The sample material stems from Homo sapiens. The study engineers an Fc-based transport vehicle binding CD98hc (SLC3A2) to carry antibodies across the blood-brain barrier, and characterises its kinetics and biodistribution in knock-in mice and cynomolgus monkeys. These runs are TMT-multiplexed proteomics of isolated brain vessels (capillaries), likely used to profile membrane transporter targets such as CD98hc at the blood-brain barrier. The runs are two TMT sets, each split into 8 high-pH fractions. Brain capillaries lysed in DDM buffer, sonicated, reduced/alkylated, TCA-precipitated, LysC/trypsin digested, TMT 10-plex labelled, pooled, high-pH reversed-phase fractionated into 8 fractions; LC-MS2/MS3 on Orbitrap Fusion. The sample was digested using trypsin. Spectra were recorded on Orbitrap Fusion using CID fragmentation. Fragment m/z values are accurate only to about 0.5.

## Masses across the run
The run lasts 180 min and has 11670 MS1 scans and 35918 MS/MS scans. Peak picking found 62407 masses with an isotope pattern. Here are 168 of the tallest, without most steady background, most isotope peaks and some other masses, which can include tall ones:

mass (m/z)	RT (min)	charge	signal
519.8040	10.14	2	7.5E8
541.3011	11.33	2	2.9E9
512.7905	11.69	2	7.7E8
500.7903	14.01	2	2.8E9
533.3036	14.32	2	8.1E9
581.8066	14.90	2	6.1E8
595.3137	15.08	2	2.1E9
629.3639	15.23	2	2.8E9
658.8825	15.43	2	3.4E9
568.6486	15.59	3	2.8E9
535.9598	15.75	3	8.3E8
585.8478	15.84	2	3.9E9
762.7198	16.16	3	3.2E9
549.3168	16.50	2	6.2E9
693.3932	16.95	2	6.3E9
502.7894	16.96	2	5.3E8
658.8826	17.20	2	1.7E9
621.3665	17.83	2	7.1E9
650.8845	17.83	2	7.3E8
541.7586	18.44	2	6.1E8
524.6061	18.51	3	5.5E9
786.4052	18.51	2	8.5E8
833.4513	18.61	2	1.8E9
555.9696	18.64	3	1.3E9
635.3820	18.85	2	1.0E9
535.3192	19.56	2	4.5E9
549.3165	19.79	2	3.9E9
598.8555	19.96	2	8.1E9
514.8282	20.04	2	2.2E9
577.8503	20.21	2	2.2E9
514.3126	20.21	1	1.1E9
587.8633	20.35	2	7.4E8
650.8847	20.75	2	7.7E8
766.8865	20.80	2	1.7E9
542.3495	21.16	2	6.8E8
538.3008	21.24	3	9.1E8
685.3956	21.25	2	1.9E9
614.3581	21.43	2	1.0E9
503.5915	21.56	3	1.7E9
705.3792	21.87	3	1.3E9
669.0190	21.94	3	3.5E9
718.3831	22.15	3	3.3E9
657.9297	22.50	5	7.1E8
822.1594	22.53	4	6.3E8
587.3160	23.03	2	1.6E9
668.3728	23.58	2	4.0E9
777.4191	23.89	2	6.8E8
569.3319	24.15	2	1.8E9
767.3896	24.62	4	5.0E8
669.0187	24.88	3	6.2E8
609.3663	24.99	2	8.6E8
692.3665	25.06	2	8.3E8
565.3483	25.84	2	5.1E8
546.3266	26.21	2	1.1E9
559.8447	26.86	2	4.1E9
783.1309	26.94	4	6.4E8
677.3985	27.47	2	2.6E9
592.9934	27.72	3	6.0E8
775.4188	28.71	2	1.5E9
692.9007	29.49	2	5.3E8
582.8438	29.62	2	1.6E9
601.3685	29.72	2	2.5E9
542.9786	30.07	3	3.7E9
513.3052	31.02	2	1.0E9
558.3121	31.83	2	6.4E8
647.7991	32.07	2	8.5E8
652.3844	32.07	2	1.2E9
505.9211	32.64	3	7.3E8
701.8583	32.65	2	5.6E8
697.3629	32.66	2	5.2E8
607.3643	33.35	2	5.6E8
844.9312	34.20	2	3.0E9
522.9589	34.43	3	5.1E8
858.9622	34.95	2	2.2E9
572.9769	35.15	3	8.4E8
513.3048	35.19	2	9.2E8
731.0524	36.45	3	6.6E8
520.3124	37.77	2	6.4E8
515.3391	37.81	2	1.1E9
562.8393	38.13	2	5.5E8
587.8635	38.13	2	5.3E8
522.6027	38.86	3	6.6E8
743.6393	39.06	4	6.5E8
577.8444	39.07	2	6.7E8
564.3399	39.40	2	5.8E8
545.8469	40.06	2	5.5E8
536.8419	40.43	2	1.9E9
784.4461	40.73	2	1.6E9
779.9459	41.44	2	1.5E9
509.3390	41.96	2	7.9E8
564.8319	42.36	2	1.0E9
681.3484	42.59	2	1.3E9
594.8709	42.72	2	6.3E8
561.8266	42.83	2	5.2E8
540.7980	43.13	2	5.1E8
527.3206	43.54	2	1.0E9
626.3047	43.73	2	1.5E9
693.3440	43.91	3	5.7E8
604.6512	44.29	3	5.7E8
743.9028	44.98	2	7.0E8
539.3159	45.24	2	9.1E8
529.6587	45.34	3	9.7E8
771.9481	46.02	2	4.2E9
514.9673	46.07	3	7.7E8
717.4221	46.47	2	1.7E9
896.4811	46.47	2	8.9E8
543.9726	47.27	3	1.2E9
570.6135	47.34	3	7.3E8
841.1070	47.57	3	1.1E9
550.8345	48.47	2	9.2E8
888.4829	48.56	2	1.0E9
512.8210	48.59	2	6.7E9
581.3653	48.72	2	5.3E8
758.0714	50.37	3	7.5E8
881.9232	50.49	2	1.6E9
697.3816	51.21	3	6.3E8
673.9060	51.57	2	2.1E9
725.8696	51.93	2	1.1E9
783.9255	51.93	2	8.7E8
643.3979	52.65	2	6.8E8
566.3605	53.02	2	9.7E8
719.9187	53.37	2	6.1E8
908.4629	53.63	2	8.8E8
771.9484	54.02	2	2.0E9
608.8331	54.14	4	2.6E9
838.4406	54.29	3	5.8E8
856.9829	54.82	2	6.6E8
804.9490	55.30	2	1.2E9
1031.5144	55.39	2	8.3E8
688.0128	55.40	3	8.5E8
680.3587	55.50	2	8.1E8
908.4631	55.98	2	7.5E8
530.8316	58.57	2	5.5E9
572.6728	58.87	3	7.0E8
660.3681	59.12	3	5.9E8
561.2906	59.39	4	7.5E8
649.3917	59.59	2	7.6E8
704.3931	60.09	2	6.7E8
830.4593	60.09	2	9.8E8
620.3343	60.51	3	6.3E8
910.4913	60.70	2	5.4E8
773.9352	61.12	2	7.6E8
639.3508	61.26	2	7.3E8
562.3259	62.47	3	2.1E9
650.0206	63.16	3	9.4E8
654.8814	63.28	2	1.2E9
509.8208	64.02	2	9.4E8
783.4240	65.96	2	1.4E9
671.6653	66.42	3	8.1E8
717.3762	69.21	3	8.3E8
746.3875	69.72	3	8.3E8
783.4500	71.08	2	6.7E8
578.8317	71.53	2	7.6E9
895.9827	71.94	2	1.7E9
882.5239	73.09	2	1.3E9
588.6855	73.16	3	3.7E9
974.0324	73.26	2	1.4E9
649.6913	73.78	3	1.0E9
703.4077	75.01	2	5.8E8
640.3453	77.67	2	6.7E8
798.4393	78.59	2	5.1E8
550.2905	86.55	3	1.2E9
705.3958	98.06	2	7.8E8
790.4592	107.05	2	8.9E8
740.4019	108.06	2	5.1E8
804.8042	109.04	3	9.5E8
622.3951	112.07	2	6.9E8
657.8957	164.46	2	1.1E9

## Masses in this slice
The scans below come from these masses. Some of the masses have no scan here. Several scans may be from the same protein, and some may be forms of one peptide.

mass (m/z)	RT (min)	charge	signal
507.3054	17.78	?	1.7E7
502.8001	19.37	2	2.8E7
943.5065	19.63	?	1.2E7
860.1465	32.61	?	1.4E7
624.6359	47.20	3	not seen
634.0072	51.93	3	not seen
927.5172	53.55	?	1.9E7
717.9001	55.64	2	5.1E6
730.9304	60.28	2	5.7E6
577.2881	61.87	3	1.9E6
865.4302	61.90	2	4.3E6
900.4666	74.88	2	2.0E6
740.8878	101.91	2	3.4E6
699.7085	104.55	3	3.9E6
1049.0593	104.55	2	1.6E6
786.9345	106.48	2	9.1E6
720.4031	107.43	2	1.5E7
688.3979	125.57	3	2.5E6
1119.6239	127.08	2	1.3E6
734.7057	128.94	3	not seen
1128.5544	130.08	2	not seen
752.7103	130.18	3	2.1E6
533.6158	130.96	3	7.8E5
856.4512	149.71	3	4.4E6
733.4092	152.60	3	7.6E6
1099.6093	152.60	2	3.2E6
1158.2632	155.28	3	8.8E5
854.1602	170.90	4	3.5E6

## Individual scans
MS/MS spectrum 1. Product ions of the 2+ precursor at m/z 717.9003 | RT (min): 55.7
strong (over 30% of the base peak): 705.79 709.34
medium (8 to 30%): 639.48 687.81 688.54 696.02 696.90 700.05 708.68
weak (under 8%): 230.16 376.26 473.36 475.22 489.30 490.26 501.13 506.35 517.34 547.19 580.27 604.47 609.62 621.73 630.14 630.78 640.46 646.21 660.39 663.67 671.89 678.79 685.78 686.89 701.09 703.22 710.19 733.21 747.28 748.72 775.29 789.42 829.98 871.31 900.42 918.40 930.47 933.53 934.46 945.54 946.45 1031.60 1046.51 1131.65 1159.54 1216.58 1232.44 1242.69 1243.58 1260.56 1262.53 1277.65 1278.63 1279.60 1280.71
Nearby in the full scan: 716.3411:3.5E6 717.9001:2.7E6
Assignment: (+229.16)-MREELSALTR, 99%
Protein: Synemin (SYNM, O15061)
Ion assignments:
- parent-H2O^2, 708.68
- y(6), 660.39
- a(2), 489.30
- b(4), 775.29
- b(9), 1260.56
- y(8), 918.40
- y(7), 789.42
- y(8)-H2O, 900.42
- b(2), 517.34
- b(9)-H2O, 1242.69
- b(8), 1159.54
- b(3), 646.21

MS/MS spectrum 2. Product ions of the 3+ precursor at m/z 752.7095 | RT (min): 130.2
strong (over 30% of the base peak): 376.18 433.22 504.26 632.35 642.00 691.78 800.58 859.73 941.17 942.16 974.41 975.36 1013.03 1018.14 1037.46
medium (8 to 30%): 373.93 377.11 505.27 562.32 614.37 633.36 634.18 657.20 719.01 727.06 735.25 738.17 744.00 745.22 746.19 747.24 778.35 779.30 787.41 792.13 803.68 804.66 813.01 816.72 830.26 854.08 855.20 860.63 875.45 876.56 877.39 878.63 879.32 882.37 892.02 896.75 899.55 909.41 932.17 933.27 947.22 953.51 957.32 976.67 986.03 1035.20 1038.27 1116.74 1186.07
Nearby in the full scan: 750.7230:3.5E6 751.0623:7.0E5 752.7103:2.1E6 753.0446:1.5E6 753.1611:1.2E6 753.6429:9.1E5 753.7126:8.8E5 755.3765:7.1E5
Assignment: TNASPGEFAVC(+57.02)FTELQQK(+229.16), 99%
Protein: 2'-5'-oligoadenylate synthase 2 (OAS2, P29728)
Ion assignments:
- y(8)^2, 642.00
- y(14)^2, 942.16
- y(1), 376.18
- y(2), 504.26
- b(17)^2, 941.17
- b(10), 974.41
- y(11)^2, 800.58
- b(13)^2 or y(9)^2, 691.78
- y(3), 632.35
- y(10)^2, 727.06
- b(16)^2, 877.39
- b(15)^2, 813.01
- b(7), 657.20
- y(2) 13C, 505.27
- y(3)-H2O, 614.37
- b(9), 875.45
- y(1) 13C, 377.11

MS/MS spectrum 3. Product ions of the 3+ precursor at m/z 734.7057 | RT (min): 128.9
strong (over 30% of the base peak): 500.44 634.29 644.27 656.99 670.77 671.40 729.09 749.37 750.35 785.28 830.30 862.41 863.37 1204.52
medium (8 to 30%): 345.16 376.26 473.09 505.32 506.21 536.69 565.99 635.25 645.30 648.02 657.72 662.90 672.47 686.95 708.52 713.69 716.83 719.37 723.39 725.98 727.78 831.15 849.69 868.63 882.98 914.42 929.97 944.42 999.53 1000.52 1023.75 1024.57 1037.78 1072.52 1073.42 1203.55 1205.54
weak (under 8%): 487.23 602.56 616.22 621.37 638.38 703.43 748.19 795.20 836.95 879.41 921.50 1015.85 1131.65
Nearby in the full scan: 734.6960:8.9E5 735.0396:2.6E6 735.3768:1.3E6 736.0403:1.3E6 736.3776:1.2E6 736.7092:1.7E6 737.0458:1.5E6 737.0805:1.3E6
Assignment: (+229.16)-DWIWNQMHIDEEK(+229.16), 99%
Protein: Cadherin-5 (CDH5, P33151)
Ion assignments:
- y(4), 749.37
- b(8)^2, 670.77
- b(10)^2, 785.28
- y(5), 862.41
- y(4) 13C, 750.35
- b(4), 830.30
- y(3), 634.29
- b(3), 644.27
- y(5) 13C, 863.37
- y(6)^2, 500.44
- b(7), 1203.55
- y(1), 376.26
- y(2), 505.32
- b(6), 1072.52
- y(6), 999.53
- b(11)^2, 849.69
- b(4) 13C, 831.15
- b(12)^2, 914.42
- b(5), 944.42
- y(7)^2, 565.99
- b(6)^2, 536.69
- b(3) 13C, 645.30
- b(6) 13C, 1073.42
- y(3) 13C, 635.25
- y(9)^2, 686.95
- y(6) 13C, 1000.52
- b(1), 345.16
- y(2) 13C, 506.21
- b(7)^2, 602.56
- y(2)-H2O, 487.23

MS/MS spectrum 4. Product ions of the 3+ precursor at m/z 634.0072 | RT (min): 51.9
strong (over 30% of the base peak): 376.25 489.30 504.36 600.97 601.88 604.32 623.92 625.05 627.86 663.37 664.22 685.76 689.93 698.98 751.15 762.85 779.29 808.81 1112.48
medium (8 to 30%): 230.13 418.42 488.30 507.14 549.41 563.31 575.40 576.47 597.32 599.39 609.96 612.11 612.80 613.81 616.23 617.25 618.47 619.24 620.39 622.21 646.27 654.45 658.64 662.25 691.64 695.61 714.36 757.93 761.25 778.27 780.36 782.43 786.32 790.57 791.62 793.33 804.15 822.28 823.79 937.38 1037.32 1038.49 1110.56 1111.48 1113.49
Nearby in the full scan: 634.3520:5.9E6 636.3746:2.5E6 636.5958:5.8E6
Assignment: AATSRYTLNFEAAQK(+229.16), 99%
Protein: Versican core protein (VCAN, P13611)
Ion assignments:
- y(1), 376.25
- y(2), 504.36
- b(11)^2, 627.86
- b(7), 751.15
- b(13)^2, 698.98
- b(14)^2, 762.85
- b(12)^2, 663.37
- b(13)-H2O^2, 689.93
- y(4), 646.27
- b(12)-H2O^2, 654.45
- b(10)^2, 563.31
- y(3) or y(8)^2, 575.40

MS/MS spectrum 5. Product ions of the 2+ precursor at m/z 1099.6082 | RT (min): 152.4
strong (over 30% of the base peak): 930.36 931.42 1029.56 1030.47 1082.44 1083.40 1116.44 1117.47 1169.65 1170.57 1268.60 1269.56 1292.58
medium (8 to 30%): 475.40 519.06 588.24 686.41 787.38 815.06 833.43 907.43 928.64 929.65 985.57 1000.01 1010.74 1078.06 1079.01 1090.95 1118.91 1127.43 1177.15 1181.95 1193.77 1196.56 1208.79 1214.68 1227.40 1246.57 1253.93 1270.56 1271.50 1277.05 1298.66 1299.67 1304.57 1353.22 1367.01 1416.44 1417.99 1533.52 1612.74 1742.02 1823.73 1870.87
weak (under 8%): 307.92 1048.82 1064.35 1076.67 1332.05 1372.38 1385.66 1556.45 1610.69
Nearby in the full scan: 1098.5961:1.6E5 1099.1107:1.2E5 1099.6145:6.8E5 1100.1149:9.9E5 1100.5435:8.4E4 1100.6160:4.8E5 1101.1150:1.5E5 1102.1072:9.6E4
Assignment: (+229.16)-VEEVEDVSPGPWGLVK(+229.16), 99%
Protein: Synemin (SYNM, O15061)
Ion assignments:
- b(6), 930.36
- y(10), 1268.60
- y(9), 1169.65
- y(10) 13C, 1269.56
- b(6) 13C, 931.42
- b(7), 1029.56
- y(8), 1082.44
- b(8), 1116.44
- y(7), 985.57
- b(4), 686.41
- y(6), 928.64
- y(2), 475.40
- a(5), 787.38
- y(3), 588.24
- b(13), 1610.69

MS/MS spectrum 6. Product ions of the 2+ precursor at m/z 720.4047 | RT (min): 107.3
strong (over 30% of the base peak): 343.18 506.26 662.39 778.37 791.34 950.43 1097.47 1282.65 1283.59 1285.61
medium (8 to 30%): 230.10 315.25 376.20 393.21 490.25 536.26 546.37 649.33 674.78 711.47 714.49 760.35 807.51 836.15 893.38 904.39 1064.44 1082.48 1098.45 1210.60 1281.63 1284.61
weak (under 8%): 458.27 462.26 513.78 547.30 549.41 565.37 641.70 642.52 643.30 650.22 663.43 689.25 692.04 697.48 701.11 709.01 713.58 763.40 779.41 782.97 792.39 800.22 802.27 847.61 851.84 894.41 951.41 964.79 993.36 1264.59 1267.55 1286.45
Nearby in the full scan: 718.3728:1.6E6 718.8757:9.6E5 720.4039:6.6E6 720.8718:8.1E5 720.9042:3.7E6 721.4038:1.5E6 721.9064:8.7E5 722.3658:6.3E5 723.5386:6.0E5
Assignment: (+229.16)-M(+15.99)LGHLVSNAPR, 40%
Protein: Serine/threonine-protein kinase mTOR (MTOR, P42345), if the peptide is right
Ion assignments:
- b(8), 1097.47
- y(9), 950.43
- y(3), 343.18
- b(2), 490.25
- parent-H2O^2, 711.47
- b(8) 13C, 1098.45
- y(8), 893.38
- a(2), 462.26
- y(9) 13C, 951.41
- y(8) 13C, 894.41

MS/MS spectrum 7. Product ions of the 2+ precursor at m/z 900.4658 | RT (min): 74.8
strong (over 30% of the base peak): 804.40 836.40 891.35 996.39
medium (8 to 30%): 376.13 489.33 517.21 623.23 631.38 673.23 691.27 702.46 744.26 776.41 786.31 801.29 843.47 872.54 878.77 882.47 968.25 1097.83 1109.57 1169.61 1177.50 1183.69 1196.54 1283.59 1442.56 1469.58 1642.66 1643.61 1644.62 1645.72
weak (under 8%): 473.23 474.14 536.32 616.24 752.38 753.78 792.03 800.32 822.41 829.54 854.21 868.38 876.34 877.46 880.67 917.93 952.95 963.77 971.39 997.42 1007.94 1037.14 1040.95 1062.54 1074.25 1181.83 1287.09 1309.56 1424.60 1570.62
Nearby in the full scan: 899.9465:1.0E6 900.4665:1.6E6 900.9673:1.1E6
Assignment: (+229.16)-TGESSLPFESC(+57.02)K(+229.16), 99%
Protein: ATP-binding cassette sub-family C member 9 (ABCC9, O60706)
Ion assignments:
- y(6), 996.39
- b(6), 804.40
- parent-H2O^2, 891.35
- y(9), 1283.59
- b(3), 517.21
- y(3), 623.23
- b(9), 1177.50
- y(8), 1196.54
- b(5), 691.27
- y(7), 1109.57
- b(6)-H2O, 786.31
- b(5)-H2O, 673.23
- y(11), 1469.58
- a(6), 776.41
- a(3), 489.33
- y(1), 376.13
- b(11), 1424.60
- y(4), 752.38
- y(2), 536.32
- y(6) 13C, 997.42

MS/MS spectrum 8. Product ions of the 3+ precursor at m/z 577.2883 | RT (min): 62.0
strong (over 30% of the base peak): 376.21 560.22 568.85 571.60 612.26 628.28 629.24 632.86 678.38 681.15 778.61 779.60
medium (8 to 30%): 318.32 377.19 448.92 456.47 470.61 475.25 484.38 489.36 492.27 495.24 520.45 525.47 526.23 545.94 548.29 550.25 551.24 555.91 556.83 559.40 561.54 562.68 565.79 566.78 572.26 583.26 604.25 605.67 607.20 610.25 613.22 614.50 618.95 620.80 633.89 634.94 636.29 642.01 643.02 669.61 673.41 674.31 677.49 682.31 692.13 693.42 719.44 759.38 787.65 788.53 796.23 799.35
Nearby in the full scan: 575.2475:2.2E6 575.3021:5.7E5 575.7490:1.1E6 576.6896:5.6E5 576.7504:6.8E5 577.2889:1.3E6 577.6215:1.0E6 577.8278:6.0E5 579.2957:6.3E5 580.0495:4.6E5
Assignment: (+229.16)-GYC(+57.02)APGMEC(+57.02)VK(+229.16), 95%
Protein: Insulin-like growth factor-binding protein 7 (IGFBP7, Q16270)
Ion assignments:
- parent-H2O^3, 571.60
- y(1), 376.21
- b(4), 681.15
- b(9)^2, 628.28
- y(2), 475.25
- y(7)^2, 525.47
- b(8)^2, 548.29
- y(1) 13C, 377.19
- b(3), 610.25
- b(4) 13C, 682.31

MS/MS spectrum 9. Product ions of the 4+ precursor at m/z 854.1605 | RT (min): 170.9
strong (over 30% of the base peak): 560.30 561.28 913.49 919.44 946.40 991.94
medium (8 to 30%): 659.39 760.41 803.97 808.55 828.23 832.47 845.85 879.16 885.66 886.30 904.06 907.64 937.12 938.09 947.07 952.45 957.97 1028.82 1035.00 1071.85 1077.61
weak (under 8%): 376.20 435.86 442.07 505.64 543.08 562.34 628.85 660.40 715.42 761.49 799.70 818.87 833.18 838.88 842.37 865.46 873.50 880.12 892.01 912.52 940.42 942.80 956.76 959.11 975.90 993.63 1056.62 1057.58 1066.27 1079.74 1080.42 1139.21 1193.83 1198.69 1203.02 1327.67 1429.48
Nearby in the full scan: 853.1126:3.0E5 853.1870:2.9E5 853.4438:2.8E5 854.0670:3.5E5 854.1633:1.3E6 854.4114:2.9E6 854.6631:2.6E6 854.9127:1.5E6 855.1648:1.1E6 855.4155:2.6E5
Assignment: SPQETYDVYC(+57.02)YVDHLDGDVFHLTVPSK(+229.16), 98%
Protein: Versican core protein (VCAN, P13611)
Ion assignments:
- y(3), 560.30
- y(23)^3, 991.94
- b(23)^3, 919.44
- y(3) 13C, 561.28
- b(22)^3, 885.66
- y(22)^3, 957.97
- y(19)^3, 832.47
- y(5), 760.41
- b(14)^2, 879.16
- y(4), 659.39
- y(5) 13C, 761.49
- y(1), 376.20
- y(6), 873.50
- y(4) 13C, 660.40
- b(5), 543.08
- y(9)^2, 628.85
- b(22)^2, 1327.67
- b(4), 442.07

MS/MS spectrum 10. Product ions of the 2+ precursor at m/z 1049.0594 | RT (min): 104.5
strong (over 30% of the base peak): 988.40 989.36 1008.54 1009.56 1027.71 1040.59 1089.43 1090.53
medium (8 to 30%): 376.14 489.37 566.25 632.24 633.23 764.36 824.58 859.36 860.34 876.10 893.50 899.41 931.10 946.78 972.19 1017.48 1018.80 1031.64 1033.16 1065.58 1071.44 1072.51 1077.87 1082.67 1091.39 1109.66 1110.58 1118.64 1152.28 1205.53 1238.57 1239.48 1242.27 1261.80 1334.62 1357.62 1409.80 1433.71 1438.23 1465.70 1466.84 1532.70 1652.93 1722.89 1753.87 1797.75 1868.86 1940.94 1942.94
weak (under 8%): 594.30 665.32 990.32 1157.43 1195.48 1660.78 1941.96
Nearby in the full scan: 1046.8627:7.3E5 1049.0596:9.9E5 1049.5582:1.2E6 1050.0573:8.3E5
Assignment: (+229.16)-DTGENLETPSSFTIK(+229.16), 99%
Protein: Cadherin-5 (CDH5, P33151)
Ion assignments:
- y(7), 1008.54
- y(7) 13C, 1009.56
- b(7), 988.40
- b(8), 1089.43
- y(8), 1109.66
- y(1), 376.14
- y(10)-NH3, 1334.62
- b(6), 859.36
- b(8)-NH3, 1072.51
- y(6)-H2O, 893.50
- b(4), 632.24
- y(11), 1465.70
- b(6) 13C, 860.34
- y(9), 1238.57
- y(5), 824.58
- y(2), 489.37
- b(8)-H2O, 1071.44

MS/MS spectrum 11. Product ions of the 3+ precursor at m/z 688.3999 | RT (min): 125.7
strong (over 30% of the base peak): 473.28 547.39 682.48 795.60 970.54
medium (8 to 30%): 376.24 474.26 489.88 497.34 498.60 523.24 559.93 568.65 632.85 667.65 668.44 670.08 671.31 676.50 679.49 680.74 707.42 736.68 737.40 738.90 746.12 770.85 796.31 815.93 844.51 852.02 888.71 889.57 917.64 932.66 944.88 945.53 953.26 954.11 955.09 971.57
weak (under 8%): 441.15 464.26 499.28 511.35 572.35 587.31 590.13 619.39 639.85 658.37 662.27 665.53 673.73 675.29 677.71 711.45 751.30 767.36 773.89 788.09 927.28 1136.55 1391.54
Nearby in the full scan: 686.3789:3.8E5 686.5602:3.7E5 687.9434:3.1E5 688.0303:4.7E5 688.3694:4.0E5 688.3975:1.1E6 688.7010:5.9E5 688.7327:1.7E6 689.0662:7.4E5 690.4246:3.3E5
Assignment: (+229.16)-GPLPLRDDNGIVLLGER, 99%
Protein: Serine/threonine-protein kinase mTOR (MTOR, P42345)
Ion assignments:
- b(8)^2, 547.39
- b(13)^2, 795.60
- y(9), 970.54
- parent-H2O^3, 682.48
- b(12)^2, 738.90
- b(16)^2, 944.88
- b(7)^2, 489.88
- b(14)^2, 852.02
- y(14)^3, 523.24
- y(12)-H2O^2, 670.08
- b(5), 707.42
- y(9) 13C, 971.57
- b(3), 497.34
- b(10)^2, 632.85
- y(5), 587.31

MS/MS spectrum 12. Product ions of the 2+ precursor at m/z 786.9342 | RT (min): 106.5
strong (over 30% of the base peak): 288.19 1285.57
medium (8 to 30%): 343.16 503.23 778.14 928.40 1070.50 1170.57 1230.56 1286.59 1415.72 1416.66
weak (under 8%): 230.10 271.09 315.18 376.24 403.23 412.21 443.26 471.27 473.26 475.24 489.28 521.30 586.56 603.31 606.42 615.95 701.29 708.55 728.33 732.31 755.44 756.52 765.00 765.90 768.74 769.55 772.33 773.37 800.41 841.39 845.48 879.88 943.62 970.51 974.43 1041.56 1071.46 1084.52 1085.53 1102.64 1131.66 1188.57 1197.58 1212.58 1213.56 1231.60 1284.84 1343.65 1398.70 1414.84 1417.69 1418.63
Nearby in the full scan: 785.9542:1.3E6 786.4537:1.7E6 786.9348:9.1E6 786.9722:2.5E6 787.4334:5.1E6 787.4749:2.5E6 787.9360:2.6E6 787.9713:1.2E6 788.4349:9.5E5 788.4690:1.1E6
Assignment: (+229.16)-LC(+57.02)PTVQLEDIR, 99%
Protein: Transient receptor potential cation channel subfamily V member 2 (TRPV2, Q9Y5S1)
Ion assignments:
- b(9), 1285.57
- y(2), 288.19
- y(10), 1230.56
- y(9), 1070.50
- b(2), 503.23
- parent-H2O^2, 778.14
- b(8), 1170.57
- b(1), 343.16
- b(9) 13C, 1286.59
- b(6), 928.40
- b(10), 1398.70
- b(5), 800.41
- a(1), 315.18
- b(7), 1041.56
- a(2), 475.24
- b(4), 701.29
- y(10) 13C, 1231.60
- y(10)-NH3, 1213.56
- y(9) 13C, 1071.46
- y(6)-H2O, 755.44
- y(6), 773.37
- y(3), 403.23
- y(10)-H2O, 1212.58

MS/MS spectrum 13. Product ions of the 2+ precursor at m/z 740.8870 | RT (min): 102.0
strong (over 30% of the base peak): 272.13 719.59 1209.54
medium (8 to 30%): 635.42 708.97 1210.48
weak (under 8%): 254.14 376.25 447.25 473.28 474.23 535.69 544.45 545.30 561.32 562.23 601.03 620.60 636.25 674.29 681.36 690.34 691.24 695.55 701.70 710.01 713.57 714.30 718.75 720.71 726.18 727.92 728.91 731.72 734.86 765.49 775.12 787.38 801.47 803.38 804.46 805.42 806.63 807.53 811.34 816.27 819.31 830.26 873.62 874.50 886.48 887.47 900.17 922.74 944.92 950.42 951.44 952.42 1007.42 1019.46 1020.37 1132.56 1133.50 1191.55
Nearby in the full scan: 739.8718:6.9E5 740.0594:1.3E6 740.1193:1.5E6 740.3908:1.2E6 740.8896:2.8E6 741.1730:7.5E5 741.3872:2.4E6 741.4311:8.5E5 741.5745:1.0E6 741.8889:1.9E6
Assignment: (+229.16)-MLAELYGSDPR, 99%
Protein: Cadherin-5 (CDH5, P33151)
Ion assignments:
- b(9), 1209.54
- y(2), 272.13
- b(9) 13C, 1210.48
- b(6), 950.42
- b(4), 674.29
- b(5), 787.38
- y(7), 807.53

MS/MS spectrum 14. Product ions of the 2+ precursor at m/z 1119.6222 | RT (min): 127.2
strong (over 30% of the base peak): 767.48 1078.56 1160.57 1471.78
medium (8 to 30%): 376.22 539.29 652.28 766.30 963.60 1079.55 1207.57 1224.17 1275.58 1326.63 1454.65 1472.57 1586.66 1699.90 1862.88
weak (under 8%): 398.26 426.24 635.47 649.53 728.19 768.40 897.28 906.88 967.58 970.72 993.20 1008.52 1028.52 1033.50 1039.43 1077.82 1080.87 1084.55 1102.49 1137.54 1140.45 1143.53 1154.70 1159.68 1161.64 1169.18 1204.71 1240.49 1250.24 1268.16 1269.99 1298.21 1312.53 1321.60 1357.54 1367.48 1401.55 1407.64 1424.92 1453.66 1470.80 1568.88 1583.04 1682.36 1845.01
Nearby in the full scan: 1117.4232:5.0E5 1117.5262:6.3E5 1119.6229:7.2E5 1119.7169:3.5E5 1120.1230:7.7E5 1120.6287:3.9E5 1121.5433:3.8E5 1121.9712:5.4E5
Assignment: (+229.16)-PVILDPVDPTNNVSGDK(+229.16), 99%
Protein: 2'-5'-oligoadenylate synthase 2 (OAS2, P29728)
Ion assignments:
- y(12), 1471.78
- b(5), 767.48
- y(9), 1160.57
- b(8), 1078.56
- y(10), 1275.58
- y(13), 1586.66
- b(16), 1862.88
- y(14), 1699.90
- y(12)-NH3, 1454.65
- b(4), 652.28
- b(3), 539.29
- b(7), 963.60
- b(8) 13C, 1079.55
- y(1), 376.22
- b(2), 426.24
- y(12)-H2O, 1453.66
- a(2), 398.26
- y(15)^2, 906.88
- y(9) 13C, 1161.64
- y(9)-NH3, 1143.53
- y(11)-NH3, 1357.54
- b(16)-H2O, 1845.01
- b(5) 13C, 768.40

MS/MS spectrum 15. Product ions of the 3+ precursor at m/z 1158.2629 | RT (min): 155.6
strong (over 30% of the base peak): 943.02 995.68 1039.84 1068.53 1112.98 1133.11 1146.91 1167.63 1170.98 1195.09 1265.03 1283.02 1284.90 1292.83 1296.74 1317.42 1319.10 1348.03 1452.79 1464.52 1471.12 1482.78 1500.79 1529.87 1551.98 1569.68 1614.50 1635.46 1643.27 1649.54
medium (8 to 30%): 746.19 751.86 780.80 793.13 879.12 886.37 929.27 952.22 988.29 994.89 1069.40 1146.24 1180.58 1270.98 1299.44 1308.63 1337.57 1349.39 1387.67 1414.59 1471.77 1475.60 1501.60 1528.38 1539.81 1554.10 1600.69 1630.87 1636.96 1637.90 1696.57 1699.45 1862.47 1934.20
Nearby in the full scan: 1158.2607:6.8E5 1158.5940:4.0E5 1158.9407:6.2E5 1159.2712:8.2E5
Assignment: (+229.16)-TPQGPVSATVEVSSPTGFAQSQVLEDVSQAAR, 90%
Protein: Synemin (SYNM, O15061)
Ion assignments:
- b(13), 1482.78
- b(10), 1167.63
- b(30)^2, 1614.50
- b(14) or b(29)-H2O^2, 1569.68
- b(9), 1068.53
- b(27)^2, 1471.12
- y(20)^2, 1039.84
- b(11), 1296.74
- y(7), 746.19
- y(15)-H2O, 1630.87
- y(9), 988.29
- b(9) 13C, 1069.40

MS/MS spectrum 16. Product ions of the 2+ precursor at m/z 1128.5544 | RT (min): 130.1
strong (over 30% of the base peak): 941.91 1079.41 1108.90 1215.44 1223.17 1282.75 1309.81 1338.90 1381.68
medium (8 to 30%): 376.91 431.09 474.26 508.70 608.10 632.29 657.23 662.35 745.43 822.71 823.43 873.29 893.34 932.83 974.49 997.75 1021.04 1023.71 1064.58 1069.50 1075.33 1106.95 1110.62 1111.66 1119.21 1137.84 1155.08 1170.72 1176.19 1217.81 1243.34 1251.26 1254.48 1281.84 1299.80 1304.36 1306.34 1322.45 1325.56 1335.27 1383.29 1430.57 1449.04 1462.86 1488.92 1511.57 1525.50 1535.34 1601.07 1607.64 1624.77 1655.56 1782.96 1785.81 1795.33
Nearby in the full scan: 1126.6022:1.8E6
The same neutral mass as scan 2, at another charge and at about the same time. The peaks in common include that scan's b(7), b(10), y(3) and y(14)^2.
Assignment: TNASPGEFAVC(+57.02)FTELQQK(+229.16), 90%
Protein: 2'-5'-oligoadenylate synthase 2 (OAS2, P29728)
Ion assignments:
- y(14)^2, 941.91
- y(8), 1282.75
- y(9), 1381.68
- y(3), 632.29
- b(14), 1511.57
- y(16)^2, 1021.04
- b(7), 657.23
- b(15), 1624.77
- y(13), 1785.81
- y(13)^2, 893.34
- y(4), 745.43
- b(15)-NH3, 1607.64
- b(10), 974.49

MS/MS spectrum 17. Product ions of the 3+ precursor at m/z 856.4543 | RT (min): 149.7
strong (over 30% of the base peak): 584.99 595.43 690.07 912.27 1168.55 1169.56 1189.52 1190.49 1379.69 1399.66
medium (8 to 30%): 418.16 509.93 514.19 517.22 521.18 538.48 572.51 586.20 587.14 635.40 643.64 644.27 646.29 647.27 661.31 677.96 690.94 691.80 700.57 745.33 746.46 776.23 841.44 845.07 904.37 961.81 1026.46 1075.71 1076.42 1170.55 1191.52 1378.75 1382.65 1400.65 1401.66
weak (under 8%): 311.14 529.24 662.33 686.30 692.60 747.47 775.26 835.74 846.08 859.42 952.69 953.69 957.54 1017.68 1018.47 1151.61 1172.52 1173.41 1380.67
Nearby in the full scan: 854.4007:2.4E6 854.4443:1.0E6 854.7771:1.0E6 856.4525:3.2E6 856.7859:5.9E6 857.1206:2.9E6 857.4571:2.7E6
Assignment: (+229.16)-GQVFDQNGNPLPNVIVEVQDR, 99%
Protein: Carboxypeptidase M (CPM, P14384)
Ion assignments:
- y(10), 1168.55
- y(12)^2, 690.07
- b(9), 1189.52
- y(10) 13C, 1169.56
- y(10)^2, 584.99
- b(9) 13C, 1190.49
- b(15)^2, 912.27
- b(11), 1399.66
- b(9)^2, 595.43
- y(5), 646.29
- y(12), 1378.75
- b(11)^2, 700.57
- b(11) 13C, 1400.65
- b(16)^2, 961.81
- y(4), 517.22
- y(6), 745.33
- b(5), 776.23
- b(4), 661.31
- b(18)^2, 1075.71
- b(10)^2, 643.64
- b(17)^2, 1026.46
- y(6) 13C, 746.46
- y(5) 13C, 647.27
- b(3), 514.19
- y(3), 418.16
- b(11)-NH3, 1382.65
- b(7)^2, 509.93
- y(7)-NH3, 841.44
- b(6), 904.37
- y(8), 957.54
- b(4) 13C, 662.33
- b(9)-NH3, 1172.52
- y(10)-NH3, 1151.61
- b(16)-H2O^2, 952.69
- b(7), 1018.47
- y(14)^2, 775.26
- b(9)-NH3 13C, 1173.41

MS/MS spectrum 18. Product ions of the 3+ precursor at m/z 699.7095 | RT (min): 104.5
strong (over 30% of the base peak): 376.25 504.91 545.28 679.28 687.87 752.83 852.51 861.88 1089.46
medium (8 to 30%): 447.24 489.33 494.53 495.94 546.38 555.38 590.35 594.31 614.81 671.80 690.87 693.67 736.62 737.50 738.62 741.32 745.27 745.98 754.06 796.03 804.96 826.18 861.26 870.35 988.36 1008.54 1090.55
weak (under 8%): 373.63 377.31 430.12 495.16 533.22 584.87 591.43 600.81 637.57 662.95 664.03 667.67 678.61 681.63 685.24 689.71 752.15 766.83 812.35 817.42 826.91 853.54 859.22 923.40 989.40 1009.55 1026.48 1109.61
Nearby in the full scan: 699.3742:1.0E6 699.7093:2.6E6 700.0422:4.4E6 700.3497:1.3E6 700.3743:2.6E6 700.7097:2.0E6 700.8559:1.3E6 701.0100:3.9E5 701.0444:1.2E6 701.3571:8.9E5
The same neutral mass as scan 10, at another charge and at about the same time. Shared peaks include scan 10's b(7), b(8), y(1), y(2), y(7) and y(8).
Assignment: (+229.16)-DTGENLETPSSFTIK(+229.16), 99%
Protein: Cadherin-5 (CDH5, P33151)
Ion assignments:
- b(14)-H2O^2, 852.51
- y(1), 376.25
- b(14)^2, 861.88
- b(8), 1089.46
- y(7)^2, 504.91
- b(8)^2, 545.28
- parent-H2O^3, 693.67
- y(3), 590.35
- b(13)^2, 804.96
- y(2), 489.33
- y(7), 1008.54
- b(12)-H2O^2, 745.27
- b(7), 988.36
- y(8)^2, 555.38
- y(7)-H2O^2, 495.94
- b(11)-H2O^2, 671.80
- b(8) 13C, 1090.55
- b(13)-H2O^2, 796.03
- y(7) 13C, 1009.55
- b(9)-H2O^2, 584.87
- y(3) 13C, 591.43
- b(7) 13C, 989.40
- y(8), 1109.61
- y(13)-H2O^2, 817.42
- y(1) 13C, 377.31

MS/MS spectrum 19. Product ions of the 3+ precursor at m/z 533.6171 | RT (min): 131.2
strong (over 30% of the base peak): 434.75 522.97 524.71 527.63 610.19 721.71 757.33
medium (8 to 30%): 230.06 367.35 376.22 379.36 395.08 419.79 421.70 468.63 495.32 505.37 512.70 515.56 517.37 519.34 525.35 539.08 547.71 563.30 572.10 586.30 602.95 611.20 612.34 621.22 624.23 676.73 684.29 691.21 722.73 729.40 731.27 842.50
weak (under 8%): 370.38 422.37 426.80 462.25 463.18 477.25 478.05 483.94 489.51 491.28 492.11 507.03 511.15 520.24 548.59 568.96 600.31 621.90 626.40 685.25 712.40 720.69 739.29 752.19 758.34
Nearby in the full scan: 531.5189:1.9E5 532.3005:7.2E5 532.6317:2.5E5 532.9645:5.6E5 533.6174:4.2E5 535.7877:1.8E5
Assignment: (+229.16)-ELEQLFSQYGR, 99%
Protein: ELAV-like protein 4 (ELAVL4, P26378) (or a close relative)
Ion assignments:
- parent-H2O^3, 527.63
- y(5), 610.19
- y(6), 757.33
- b(6)^2, 495.32
- b(5)^2, 421.70
- b(8)^2, 602.95
- b(4), 729.40
- b(5), 842.50
- b(7)^2, 539.08
- y(6)^2, 379.36
- y(3), 395.08
- y(5) 13C, 611.20
- b(9)^2, 684.29
- y(6) 13C, 758.34
- b(4)-NH3, 712.40
- y(6)-H2O, 739.29

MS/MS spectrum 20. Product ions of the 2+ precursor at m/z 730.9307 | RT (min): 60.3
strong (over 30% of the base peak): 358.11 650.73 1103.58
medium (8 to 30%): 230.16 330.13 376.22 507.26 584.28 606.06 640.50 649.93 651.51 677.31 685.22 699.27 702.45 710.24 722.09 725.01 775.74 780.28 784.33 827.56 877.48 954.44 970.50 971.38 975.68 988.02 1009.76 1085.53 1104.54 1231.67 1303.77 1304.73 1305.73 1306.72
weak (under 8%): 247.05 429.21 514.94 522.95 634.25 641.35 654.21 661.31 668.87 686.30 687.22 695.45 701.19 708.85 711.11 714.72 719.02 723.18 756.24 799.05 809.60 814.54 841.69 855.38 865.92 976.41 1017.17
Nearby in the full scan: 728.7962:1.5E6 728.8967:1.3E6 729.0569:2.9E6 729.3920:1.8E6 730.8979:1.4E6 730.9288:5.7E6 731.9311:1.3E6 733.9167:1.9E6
Assignment: (+229.16)-QPETVAVMK(+229.16), 99%
Protein: Carboxypeptidase M (CPM, P14384)
Ion assignments:
- y(8), 1103.58
- b(1), 358.11
- parent-H2O^2, 722.09
- y(4), 677.31
- b(7), 954.44
- y(2), 507.26
- y(8) 13C, 1104.54
- a(1), 330.13
- y(1), 376.22
- b(8), 1085.53
- b(5), 784.33
- b(3), 584.28
- b(4), 685.22
- y(6), 877.48
- b(6), 855.38
- b(4) 13C, 686.30

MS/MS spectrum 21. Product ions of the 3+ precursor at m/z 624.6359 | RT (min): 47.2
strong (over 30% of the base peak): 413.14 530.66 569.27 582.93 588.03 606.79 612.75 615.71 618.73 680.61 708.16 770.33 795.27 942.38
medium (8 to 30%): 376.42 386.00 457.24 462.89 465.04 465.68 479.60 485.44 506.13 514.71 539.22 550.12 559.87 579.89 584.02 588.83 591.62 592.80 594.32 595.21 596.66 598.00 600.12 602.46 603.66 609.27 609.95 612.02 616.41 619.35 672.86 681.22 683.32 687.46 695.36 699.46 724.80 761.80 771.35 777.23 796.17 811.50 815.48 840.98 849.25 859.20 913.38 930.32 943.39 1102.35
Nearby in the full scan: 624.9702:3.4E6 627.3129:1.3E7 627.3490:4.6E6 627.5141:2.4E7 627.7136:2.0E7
Assignment: (+229.16)-VTYDSFC(+57.02)SNGVTHR, 99%
Protein: Integrin beta-2 (ITGB2, P05107)
Ion assignments:
- parent-H2O^3, 618.73
- y(7), 770.33
- b(4), 708.16
- b(10)^2, 680.61
- b(5), 795.27
- y(3), 413.14
- y(10)^2, 582.93
- y(5), 569.27
- b(6), 942.38
- b(5) 13C, 796.17
- b(13)^2, 849.25
- y(6), 683.32
- y(7) 13C, 771.35
- y(8)^2, 465.68
- y(8), 930.32
- y(9)^2, 539.22
- b(6) 13C, 943.39
- b(8)^2, 595.21
- b(7), 1102.35

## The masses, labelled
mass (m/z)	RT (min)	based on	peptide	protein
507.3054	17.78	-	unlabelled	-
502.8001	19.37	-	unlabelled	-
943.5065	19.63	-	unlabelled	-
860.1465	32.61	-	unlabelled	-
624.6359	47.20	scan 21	(+229.16)-VTYDSFC(+57.02)SNGVTHR	ITGB2
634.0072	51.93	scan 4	AATSRYTLNFEAAQK(+229.16)	VCAN
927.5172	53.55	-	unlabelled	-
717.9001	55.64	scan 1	(+229.16)-MREELSALTR	SYNM
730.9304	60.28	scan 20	(+229.16)-QPETVAVMK(+229.16)	CPM
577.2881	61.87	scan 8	(+229.16)-GYC(+57.02)APGMEC(+57.02)VK(+229.16)	IGFBP7
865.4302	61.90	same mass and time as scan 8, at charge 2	(+229.16)-GYC(+57.02)APGMEC(+57.02)VK(+229.16)	IGFBP7
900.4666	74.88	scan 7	(+229.16)-TGESSLPFESC(+57.02)K(+229.16)	ABCC9
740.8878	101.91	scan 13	(+229.16)-MLAELYGSDPR	CDH5
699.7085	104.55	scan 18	(+229.16)-DTGENLETPSSFTIK(+229.16)	CDH5
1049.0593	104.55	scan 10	(+229.16)-DTGENLETPSSFTIK(+229.16)	CDH5
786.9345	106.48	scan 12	(+229.16)-LC(+57.02)PTVQLEDIR	TRPV2
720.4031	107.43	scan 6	(+229.16)-M(+15.99)LGHLVSNAPR (only a guess)	MTOR, if the peptide is right
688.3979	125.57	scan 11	(+229.16)-GPLPLRDDNGIVLLGER	MTOR
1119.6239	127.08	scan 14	(+229.16)-PVILDPVDPTNNVSGDK(+229.16)	OAS2
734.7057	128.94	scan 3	(+229.16)-DWIWNQMHIDEEK(+229.16)	CDH5
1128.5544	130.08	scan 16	TNASPGEFAVC(+57.02)FTELQQK(+229.16)	OAS2
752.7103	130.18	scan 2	TNASPGEFAVC(+57.02)FTELQQK(+229.16)	OAS2
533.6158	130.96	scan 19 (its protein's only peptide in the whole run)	(+229.16)-ELEQLFSQYGR	ELAVL4 (or a close relative) (rests on one peptide)
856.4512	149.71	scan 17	(+229.16)-GQVFDQNGNPLPNVIVEVQDR	CPM
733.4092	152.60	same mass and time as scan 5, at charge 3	(+229.16)-VEEVEDVSPGPWGLVK(+229.16)	SYNM
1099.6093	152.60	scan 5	(+229.16)-VEEVEDVSPGPWGLVK(+229.16)	SYNM
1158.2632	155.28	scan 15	(+229.16)-TPQGPVSATVEVSSPTGFAQSQVLEDVSQAAR	SYNM
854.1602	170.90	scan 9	SPQETYDVYC(+57.02)YVDHLDGDVFHLTVPSK(+229.16)	VCAN

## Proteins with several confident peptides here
- Scans 1, 5 and 15: 3 peptides of Synemin (SYNM, O15061). These scans cover residues 770-785, 964-973 and 1094-1125 of its 1565 residues.
- Scans 2, 14 and 16: 2 peptides of 2'-5'-oligoadenylate synthase 2 (OAS2, P29728). These scans cover residues 170-187 and 289-305 of its 719 residues.
- Scans 3, 10, 13 and 18: 3 peptides of Cadherin-5 (CDH5, P33151). These scans cover residues 48-60, 126-140 and 769-779 of its 784 residues.
- Scans 4 and 9: 2 peptides of Versican core protein (VCAN, P13611). These scans cover residues 156-170 and 234-260 of its 3396 residues.
- Scans 17 and 20: 2 peptides of Carboxypeptidase M (CPM, P14384). These scans cover residues 168-176 and 317-337 of its 443 residues.